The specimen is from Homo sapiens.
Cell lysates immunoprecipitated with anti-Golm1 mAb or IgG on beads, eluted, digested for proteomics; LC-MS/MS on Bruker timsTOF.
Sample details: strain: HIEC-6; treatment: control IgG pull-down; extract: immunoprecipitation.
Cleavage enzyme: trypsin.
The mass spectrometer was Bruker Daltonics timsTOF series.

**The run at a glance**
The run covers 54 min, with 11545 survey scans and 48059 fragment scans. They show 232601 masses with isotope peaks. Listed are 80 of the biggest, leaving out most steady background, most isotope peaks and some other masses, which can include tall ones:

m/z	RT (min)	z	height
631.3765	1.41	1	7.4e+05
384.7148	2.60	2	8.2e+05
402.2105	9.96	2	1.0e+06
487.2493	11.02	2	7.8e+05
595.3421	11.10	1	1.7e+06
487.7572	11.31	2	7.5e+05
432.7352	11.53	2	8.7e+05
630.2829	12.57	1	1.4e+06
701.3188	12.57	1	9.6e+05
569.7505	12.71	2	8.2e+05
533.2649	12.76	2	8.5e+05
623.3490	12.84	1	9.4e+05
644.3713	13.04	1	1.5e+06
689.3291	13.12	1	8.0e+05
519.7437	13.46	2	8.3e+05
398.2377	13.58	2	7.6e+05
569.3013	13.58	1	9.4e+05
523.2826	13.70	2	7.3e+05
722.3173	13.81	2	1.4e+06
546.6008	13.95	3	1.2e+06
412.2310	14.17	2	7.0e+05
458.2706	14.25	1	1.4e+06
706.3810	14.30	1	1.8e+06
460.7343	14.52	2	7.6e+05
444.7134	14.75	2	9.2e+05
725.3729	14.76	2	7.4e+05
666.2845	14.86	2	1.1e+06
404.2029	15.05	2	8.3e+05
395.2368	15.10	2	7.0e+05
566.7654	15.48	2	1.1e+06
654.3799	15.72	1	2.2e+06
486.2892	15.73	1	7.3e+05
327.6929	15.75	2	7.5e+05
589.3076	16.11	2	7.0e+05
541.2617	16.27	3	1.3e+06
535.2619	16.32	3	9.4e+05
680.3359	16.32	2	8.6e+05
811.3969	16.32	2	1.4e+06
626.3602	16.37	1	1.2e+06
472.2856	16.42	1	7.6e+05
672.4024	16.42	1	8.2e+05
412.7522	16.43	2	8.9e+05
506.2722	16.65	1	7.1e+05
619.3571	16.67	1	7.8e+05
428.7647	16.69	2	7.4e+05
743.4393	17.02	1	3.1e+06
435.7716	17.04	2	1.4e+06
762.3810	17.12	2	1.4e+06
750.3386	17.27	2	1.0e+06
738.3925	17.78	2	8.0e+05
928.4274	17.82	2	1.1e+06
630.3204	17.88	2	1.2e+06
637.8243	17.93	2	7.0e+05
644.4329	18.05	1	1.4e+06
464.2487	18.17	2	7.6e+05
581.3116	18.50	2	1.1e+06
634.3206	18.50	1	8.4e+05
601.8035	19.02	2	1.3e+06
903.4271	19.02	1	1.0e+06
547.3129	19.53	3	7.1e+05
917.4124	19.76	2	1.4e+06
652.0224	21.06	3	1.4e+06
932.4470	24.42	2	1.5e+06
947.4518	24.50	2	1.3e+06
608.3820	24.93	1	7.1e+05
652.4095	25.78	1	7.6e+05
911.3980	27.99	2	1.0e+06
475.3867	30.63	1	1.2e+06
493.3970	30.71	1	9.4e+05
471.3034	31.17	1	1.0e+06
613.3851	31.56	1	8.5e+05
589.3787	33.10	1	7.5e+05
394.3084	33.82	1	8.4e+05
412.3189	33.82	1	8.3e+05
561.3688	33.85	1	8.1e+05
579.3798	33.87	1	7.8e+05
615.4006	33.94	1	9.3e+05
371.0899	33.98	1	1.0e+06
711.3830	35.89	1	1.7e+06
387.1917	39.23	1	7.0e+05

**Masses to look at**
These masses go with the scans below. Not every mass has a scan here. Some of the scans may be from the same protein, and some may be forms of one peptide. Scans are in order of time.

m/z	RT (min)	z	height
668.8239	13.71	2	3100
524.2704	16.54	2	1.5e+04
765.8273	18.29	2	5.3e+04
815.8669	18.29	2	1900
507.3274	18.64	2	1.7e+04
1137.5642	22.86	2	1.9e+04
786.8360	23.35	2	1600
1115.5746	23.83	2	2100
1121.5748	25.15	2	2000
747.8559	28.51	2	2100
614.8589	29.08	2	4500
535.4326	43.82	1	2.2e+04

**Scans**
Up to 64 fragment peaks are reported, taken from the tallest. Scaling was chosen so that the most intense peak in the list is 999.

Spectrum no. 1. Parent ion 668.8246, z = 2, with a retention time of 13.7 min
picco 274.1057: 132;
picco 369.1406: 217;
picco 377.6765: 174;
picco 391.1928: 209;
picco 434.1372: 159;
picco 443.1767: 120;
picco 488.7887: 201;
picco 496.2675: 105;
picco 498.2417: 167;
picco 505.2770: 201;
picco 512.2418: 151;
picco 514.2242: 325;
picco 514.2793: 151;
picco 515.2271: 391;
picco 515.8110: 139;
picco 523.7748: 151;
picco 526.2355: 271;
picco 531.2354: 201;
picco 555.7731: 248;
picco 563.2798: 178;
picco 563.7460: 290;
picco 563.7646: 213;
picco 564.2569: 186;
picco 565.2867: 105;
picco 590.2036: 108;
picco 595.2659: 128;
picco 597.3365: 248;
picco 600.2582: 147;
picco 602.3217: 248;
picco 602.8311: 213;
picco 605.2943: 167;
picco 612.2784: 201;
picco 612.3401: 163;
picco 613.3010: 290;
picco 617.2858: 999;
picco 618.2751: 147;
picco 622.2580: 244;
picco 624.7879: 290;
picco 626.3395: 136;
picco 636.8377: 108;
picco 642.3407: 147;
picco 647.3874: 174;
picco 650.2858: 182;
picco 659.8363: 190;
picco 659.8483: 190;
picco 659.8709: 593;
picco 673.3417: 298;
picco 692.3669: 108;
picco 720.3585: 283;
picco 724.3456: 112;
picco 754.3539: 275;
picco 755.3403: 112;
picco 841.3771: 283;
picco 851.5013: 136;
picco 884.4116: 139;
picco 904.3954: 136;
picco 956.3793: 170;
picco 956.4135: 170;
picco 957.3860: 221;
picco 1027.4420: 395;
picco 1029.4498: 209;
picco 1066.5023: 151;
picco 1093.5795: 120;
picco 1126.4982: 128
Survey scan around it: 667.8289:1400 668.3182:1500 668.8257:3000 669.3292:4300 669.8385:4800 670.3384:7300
Candidate: [Delta:H(2)C(2)]-ALVADSHPESER (prob. 85%)
Fragment ions:
377.6765  y_6(2+)
391.1928  y_3
443.1767  PESE internal
496.2675  b_5
514.2242  y_9(2+)
563.7646  y_10(2+)
600.2582  y_5-NH3
617.2858  y_5
692.3669  a_7
720.3585  b_7
754.3539  y_6
841.3771  y_7
956.4135  y_8
1027.4420  y_9
1126.4982  y_10

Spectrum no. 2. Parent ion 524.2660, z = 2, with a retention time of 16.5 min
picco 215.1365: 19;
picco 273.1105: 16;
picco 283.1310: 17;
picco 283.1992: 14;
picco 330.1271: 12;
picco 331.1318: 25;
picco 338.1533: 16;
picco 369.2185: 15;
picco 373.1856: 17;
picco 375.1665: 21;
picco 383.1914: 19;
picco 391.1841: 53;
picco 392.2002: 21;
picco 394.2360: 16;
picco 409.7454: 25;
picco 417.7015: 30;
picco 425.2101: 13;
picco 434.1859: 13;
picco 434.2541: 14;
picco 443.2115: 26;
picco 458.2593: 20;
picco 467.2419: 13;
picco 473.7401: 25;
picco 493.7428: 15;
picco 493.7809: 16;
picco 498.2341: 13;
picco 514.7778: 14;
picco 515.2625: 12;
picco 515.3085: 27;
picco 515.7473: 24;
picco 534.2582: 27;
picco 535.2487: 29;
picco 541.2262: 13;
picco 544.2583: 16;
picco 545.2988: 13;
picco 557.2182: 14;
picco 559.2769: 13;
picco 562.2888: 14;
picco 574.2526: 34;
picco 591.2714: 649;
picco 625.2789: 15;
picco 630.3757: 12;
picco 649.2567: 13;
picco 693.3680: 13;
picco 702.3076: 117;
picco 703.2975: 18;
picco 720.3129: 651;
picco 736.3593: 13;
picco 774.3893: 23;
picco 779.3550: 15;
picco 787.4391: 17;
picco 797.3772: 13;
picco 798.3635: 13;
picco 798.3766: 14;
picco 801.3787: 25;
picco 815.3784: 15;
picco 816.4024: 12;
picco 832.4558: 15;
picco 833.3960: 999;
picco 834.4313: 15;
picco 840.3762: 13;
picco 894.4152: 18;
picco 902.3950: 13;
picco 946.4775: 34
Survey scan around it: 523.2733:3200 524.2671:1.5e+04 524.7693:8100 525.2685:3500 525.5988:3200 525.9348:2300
Candidate: unassigned

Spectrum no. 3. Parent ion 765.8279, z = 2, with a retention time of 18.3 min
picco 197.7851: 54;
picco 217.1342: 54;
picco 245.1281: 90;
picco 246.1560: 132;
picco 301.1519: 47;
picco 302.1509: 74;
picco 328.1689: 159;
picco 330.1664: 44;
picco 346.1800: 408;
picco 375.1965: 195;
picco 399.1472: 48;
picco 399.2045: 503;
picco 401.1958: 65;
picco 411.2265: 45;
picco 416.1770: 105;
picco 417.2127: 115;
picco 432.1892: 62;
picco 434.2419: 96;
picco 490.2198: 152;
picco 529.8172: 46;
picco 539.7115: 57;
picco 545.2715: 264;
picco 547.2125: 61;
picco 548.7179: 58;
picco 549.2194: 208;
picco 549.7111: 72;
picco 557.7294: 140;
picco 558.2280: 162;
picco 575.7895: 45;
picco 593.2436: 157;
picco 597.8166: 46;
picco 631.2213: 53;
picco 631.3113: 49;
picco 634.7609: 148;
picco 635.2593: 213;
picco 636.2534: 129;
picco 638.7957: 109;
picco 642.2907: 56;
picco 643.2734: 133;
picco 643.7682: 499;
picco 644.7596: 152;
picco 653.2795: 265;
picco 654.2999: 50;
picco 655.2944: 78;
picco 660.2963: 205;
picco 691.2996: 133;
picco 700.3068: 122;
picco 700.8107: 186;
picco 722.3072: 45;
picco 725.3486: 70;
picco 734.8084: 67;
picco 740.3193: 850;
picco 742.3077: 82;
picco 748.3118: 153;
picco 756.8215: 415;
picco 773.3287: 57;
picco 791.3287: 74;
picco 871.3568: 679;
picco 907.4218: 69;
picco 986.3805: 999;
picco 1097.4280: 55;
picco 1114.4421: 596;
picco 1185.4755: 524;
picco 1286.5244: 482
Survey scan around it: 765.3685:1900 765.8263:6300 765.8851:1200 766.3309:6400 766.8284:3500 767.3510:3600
Candidate: MLTAQDMSYDEAR (prob. 99%)
Fragment ions:
217.1342  a_2
245.1281  b_2
246.1560  y_2
328.1689  b_3-H2O
346.1800  b_3
375.1965  y_3
399.2045  b_4-H2O
416.1770  TAQD internal
417.2127  b_4
490.2198  y_4
545.2715  b_5
548.7179  y_9-H2O(2+)
549.2194  y_9-NH3(2+)
557.7294  y_9(2+)
558.2280  y_9(2+) M+1
593.2436  y_10(2+)
634.7609  y_11-H2O(2+)
635.2593  y_11-NH3(2+)
636.2534  y_5-NH3
642.2907  b_6-H2O
643.2734  b_6-NH3
643.7682  y_11(2+)
653.2795  y_5
660.2963  b_6
691.2996  y_12-H2O(2+)
700.3068  y_12(2+)
700.8107  y_12(2+) M+1
722.3072  y_6-H2O
740.3193  y_6
756.8215  p-H2O(2+)
773.3287  b_7-H2O
791.3287  b_7
871.3568  y_7
986.3805  y_8
1097.4280  y_9-NH3
1114.4421  y_9
1185.4755  y_10
1286.5244  y_11

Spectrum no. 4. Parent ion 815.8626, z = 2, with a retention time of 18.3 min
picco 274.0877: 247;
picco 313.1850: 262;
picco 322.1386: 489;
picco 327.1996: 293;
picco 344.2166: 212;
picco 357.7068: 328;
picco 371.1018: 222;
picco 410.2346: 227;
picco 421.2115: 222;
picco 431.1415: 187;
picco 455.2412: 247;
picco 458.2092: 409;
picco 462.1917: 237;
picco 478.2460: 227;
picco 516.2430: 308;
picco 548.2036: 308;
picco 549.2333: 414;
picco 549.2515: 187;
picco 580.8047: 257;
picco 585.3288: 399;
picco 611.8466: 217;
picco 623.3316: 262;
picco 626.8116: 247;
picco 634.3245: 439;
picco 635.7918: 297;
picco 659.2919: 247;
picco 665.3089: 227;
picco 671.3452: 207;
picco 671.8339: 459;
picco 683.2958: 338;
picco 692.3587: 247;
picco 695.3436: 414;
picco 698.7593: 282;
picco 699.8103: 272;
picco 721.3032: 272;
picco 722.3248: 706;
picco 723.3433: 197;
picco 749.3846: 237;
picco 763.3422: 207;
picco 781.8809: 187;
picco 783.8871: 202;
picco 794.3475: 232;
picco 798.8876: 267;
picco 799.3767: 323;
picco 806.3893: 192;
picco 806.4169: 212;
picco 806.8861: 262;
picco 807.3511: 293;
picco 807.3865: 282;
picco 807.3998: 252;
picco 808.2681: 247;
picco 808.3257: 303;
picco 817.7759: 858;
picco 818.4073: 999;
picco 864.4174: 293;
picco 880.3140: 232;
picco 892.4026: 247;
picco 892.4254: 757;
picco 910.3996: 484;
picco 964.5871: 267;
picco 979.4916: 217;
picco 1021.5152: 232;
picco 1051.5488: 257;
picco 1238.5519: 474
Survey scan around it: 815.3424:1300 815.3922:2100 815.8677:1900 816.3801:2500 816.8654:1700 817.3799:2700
Candidate: SFSAC[Carbamidomethyl]SVGLGK[Formyl]SSC[Carbamidomethyl]R (prob. 35%)
Fragment ions:
322.1386  b_3
665.3089  y_5
721.3032  b_7-H2O
722.3248  y_6
763.3422  y_14-H2O(2+)
807.3511  p-NH3(2+)
892.4254  y_8
1238.5519  y_11

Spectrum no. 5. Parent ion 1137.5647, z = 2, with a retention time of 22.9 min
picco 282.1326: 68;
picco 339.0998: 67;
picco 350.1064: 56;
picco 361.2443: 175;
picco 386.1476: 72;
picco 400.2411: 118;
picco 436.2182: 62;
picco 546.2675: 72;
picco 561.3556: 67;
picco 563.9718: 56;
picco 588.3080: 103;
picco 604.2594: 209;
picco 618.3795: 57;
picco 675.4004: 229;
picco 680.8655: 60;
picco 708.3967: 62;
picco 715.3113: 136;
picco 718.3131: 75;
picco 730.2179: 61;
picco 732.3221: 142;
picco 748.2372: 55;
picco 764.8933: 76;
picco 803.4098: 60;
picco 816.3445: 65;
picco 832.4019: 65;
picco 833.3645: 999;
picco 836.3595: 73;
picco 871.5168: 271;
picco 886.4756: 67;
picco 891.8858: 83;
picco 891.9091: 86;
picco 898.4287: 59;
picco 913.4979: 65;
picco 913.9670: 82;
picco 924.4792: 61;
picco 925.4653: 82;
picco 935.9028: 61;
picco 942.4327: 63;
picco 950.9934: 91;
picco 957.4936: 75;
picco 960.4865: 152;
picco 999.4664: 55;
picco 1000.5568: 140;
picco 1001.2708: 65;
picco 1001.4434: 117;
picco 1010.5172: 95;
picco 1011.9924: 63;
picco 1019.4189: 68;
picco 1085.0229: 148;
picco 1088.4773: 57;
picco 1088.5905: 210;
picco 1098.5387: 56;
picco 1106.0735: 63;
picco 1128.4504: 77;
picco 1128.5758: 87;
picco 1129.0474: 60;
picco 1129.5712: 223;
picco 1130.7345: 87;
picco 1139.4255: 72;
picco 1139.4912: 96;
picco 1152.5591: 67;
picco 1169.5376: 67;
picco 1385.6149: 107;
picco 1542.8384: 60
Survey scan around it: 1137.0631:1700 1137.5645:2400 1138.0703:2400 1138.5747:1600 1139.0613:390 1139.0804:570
Candidate: [Acetyl]-DVVM[Oxidation]TQTPASVSEPVGGTVTIK (prob. 90%)
Fragment ions:
361.2443  y_3
561.3556  y_5
604.2594  b_5
618.3795  y_6
675.4004  y_7
732.3221  b_6
816.3445  b_7-NH3
833.3645  b_7
871.5168  y_9
886.4756  y_18(2+)
950.9934  y_19-H2O(2+)
1000.5568  y_10
1001.4434  b_9
1088.4773  b_10
1128.5758  p-H2O(2+)
1129.0474  p-NH3(2+)
1169.5376  b_11-H2O
1385.6149  b_13-H2O
1542.8384  y_16

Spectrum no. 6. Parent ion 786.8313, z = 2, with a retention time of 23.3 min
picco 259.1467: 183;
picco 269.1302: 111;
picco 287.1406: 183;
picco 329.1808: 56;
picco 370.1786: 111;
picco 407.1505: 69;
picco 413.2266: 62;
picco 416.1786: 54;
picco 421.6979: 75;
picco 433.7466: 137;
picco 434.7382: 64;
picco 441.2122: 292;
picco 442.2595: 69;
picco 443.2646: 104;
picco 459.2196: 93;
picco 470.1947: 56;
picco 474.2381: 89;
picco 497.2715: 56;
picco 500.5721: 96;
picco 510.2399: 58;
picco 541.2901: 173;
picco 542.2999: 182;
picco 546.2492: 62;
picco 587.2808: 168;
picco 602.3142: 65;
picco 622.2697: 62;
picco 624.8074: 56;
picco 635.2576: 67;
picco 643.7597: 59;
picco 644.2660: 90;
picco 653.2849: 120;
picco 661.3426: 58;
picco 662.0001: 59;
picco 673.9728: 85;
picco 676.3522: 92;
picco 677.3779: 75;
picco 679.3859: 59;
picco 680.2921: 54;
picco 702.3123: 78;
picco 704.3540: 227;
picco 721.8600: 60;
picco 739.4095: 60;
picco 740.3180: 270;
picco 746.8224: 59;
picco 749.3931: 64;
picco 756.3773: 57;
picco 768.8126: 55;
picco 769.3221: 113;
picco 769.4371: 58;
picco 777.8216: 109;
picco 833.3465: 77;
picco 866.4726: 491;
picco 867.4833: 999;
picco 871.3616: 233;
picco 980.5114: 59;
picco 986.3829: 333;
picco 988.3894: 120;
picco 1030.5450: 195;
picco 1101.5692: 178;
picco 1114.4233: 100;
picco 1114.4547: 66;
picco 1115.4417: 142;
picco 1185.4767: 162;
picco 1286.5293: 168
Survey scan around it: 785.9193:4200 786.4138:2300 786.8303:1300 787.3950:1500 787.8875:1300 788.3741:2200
Relative to scan 3, this peptide measures about 42.01 Da heavier. Shared peaks include scan 3's y_5, y_6, y_7, y_8, y_9, y_10, y_11 and y_11(2+). Shifted by that mass: that scan's b_2 to 287.1406, b_4 to 459.2196, b_5 to 587.2808, b_6 to 702.3123, b_7 to 833.3465.
Candidate: [Acetyl]-MLTAQDMSYDEAR (prob. 80%)
Fragment ions:
259.1467  a_2
269.1302  b_2-H2O
287.1406  b_2
370.1786  b_3-H2O
441.2122  b_4-H2O
459.2196  b_4
587.2808  b_5
635.2576  y_11-NH3(2+)
643.7597  y_11(2+)
644.2660  y_11(2+) M+1
653.2849  y_5
702.3123  b_6
740.3180  y_6
777.8216  p-H2O(2+)
833.3465  b_7
871.3616  y_7
986.3829  y_8
1114.4547  y_9
1185.4767  y_10
1286.5293  y_11

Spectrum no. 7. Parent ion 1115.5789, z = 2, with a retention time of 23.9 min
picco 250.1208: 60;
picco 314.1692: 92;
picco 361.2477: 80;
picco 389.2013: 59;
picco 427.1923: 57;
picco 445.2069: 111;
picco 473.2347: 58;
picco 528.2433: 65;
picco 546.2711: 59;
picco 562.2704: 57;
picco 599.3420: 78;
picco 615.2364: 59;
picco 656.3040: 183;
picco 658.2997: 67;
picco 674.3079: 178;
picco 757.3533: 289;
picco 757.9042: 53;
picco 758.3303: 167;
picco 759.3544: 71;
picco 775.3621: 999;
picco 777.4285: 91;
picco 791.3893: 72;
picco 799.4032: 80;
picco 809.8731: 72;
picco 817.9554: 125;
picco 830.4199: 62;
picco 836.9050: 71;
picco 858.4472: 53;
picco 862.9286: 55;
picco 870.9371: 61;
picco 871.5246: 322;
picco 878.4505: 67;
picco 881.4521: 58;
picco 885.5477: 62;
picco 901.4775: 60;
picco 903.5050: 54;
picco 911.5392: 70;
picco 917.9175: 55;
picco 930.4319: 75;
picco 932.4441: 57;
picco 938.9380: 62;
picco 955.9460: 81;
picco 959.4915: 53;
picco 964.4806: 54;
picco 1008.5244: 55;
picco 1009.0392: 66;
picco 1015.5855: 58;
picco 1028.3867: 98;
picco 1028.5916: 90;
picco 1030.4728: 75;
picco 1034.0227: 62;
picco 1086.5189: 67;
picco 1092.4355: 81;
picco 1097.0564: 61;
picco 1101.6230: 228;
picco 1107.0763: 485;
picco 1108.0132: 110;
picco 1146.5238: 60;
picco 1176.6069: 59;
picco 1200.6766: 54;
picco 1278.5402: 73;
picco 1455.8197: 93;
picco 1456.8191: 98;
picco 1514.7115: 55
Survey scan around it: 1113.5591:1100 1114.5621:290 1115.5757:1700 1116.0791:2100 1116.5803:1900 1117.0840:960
Candidate: DVVMTQTPASVSE[Methyl]PVGGTVTIK (prob. 40%)
Fragment ions:
314.1692  b_3
361.2477  y_3
427.1923  b_4-H2O
445.2069  b_4
528.2433  b_5-H2O
656.3040  b_6-H2O
674.3079  b_6
757.3533  b_7-H2O
758.3303  b_7-NH3
775.3621  b_7
871.5246  y_9
1008.5244  y_20(2+)
1030.4728  b_10
1101.6230  y_11
1107.0763  p-NH3(2+)
1200.6766  y_12
1455.8197  y_15
1456.8191  y_15 M+1

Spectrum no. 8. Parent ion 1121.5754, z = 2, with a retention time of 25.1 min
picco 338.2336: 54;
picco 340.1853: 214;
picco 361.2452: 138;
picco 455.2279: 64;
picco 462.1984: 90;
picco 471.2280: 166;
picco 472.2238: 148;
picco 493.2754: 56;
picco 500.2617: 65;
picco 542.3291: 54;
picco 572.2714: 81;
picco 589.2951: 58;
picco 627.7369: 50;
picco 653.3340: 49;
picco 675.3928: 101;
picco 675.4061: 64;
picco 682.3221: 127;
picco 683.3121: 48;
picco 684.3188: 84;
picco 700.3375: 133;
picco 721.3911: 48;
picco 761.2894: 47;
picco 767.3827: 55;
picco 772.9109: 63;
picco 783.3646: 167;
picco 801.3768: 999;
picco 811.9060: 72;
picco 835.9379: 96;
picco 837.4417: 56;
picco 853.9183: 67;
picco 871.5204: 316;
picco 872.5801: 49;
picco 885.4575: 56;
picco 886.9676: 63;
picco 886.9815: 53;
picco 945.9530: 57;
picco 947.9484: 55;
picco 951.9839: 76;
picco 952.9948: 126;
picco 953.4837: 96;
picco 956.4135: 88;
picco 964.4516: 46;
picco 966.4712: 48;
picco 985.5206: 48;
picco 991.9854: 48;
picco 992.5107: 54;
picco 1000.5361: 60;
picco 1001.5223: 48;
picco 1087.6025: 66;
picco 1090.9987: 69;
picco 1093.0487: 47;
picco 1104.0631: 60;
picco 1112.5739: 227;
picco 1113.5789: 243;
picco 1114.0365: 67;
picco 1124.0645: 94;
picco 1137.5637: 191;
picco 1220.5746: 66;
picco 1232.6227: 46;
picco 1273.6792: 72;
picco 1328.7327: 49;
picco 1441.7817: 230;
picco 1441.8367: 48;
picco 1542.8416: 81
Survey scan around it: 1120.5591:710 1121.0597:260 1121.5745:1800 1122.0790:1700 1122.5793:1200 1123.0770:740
Against scan 5, this peptide measures about 31.98 Da lighter. Shared peaks include that scan's y_3, y_7, y_9 and y_16. Moved by the same mass: scan 5's b_5 to 572.2714, b_6 to 700.3375, b_7 to 801.3768.
Candidate: [Delta:H(2)C(2)]-DVVMTQTPASVSEPVGGTVTIK (prob. 85%)
Fragment ions:
340.1853  b_3
361.2452  y_3
462.1984  MTQT internal
471.2280  b_4
572.2714  b_5
675.4061  y_7
682.3221  b_6-H2O
683.3121  b_6-NH3
700.3375  b_6
721.3911  y_15(2+)
783.3646  b_7-H2O
801.3768  b_7
835.9379  y_17(2+)
871.5204  y_9
951.9839  y_19(2+)
992.5107  y_20-H2O(2+)
1001.5223  y_20(2+)
1087.6025  y_11
1112.5739  p-H2O(2+)
1137.5637  b_11-H2O
1273.6792  y_13
1441.7817  y_15
1542.8416  y_16

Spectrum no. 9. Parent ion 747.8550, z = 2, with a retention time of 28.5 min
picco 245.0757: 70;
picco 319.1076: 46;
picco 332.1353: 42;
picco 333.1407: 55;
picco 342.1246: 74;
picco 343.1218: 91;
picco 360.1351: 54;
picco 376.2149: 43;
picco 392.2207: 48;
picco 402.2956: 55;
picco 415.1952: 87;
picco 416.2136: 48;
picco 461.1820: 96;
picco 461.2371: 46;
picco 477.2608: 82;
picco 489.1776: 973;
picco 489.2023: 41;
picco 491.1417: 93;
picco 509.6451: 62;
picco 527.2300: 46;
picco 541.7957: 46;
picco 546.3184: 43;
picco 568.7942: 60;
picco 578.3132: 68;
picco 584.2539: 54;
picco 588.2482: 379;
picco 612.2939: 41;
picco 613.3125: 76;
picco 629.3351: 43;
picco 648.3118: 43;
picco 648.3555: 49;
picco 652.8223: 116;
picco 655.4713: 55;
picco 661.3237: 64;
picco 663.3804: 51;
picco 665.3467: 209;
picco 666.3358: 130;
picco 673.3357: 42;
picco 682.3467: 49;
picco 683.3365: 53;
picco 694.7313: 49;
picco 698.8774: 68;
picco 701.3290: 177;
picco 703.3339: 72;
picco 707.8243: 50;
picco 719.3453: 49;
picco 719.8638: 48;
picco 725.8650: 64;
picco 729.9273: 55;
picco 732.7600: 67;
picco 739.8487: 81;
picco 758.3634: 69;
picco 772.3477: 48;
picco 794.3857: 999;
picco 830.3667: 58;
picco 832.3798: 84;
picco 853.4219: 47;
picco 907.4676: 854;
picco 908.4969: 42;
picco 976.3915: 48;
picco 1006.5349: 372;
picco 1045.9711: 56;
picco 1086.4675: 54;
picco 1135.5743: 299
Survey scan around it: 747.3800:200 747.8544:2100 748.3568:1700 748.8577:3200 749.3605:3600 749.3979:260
Candidate: [Acetyl]-MWEVLESTTQTK (prob. 85%)
Fragment ions:
332.1353  a_2
342.1246  b_2-H2O
360.1351  b_2
376.2149  y_3
415.1952  WEV internal
461.1820  a_3
477.2608  y_4
489.1776  b_3
578.3132  y_5
588.2482  b_4
648.3118  y_6-NH3
652.8223  y_11-NH3(2+)
661.3237  y_11(2+)
665.3467  y_6
673.3357  a_5
701.3290  b_5
794.3857  y_7
830.3667  b_6
907.4676  y_8
1006.5349  y_9
1135.5743  y_10

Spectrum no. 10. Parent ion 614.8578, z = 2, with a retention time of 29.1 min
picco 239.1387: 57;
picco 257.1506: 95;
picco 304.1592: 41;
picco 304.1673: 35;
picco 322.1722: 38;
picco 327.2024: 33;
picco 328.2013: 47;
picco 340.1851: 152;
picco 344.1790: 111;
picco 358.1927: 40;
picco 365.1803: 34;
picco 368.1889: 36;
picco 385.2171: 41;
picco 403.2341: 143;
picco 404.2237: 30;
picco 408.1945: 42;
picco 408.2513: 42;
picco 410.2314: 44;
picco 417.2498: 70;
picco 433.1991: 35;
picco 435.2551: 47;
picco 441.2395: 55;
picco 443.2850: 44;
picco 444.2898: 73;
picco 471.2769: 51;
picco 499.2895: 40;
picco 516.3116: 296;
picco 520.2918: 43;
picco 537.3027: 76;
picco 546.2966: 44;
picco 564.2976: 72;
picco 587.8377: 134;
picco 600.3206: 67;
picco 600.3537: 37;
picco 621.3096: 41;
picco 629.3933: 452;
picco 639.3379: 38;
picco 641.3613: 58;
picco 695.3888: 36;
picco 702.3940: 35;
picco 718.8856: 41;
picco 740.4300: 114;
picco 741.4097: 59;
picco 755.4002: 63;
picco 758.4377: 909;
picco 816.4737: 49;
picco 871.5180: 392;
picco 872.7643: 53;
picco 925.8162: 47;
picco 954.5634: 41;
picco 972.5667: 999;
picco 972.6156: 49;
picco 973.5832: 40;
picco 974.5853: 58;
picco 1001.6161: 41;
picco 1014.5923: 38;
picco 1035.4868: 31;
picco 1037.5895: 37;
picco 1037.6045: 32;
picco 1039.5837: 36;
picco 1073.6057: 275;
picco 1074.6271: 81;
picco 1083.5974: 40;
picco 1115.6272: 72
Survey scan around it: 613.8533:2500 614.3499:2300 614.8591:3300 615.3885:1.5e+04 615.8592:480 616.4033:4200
Candidate: [Acetyl]-LTTLELLEVR (prob. 85%)
Fragment ions:
239.1387  b_2-H2O
257.1506  b_2
340.1851  b_3-H2O
344.1790  TLE internal
358.1927  b_3
385.2171  y_3-H2O
443.2850  a_4
471.2769  b_4
499.2895  y_4-NH3
516.3116  y_4
537.3027  y_9(2+)
600.3206  b_5
629.3933  y_5
695.3888  b_6-H2O
740.4300  y_6-H2O
741.4097  y_6-NH3
758.4377  y_6
871.5180  y_7
954.5634  y_8-H2O
972.5667  y_8
1073.6057  y_9

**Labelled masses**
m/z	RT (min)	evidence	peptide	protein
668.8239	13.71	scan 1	[Delta:H(2)C(2)]-ALVADSHPESER	SPTBN1
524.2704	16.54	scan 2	unknown	-
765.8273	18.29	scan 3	MLTAQDMSYDEAR	SPTBN1
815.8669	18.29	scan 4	SFSAC[Carbamidomethyl]SVGLGK[Formyl]SSC[Carbamidomethyl]R (only a guess)	-
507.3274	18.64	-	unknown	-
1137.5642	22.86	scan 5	[Acetyl]-DVVM[Oxidation]TQTPASVSEPVGGTVTIK	-
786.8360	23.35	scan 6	[Acetyl]-MLTAQDMSYDEAR (uncertain)	SPTBN1, if the peptide is right
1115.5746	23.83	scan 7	DVVMTQTPASVSE[Methyl]PVGGTVTIK (only a guess)	-
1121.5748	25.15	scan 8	[Delta:H(2)C(2)]-DVVMTQTPASVSEPVGGTVTIK	-
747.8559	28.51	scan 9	[Acetyl]-MWEVLESTTQTK	SPTBN1
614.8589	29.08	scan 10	[Acetyl]-LTTLELLEVR	SPTBN1
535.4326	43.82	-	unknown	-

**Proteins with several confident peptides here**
- Scans 1, 3, 9 and 10: 4 peptides of Spectrin beta chain, non-erythrocytic 1 (SPTBN1, Q01082). These scans cover residues 1295-1307, 1361-1372, 1657-1668 and 2079-2088 of its 2364 residues. Scan 6 may belong here too.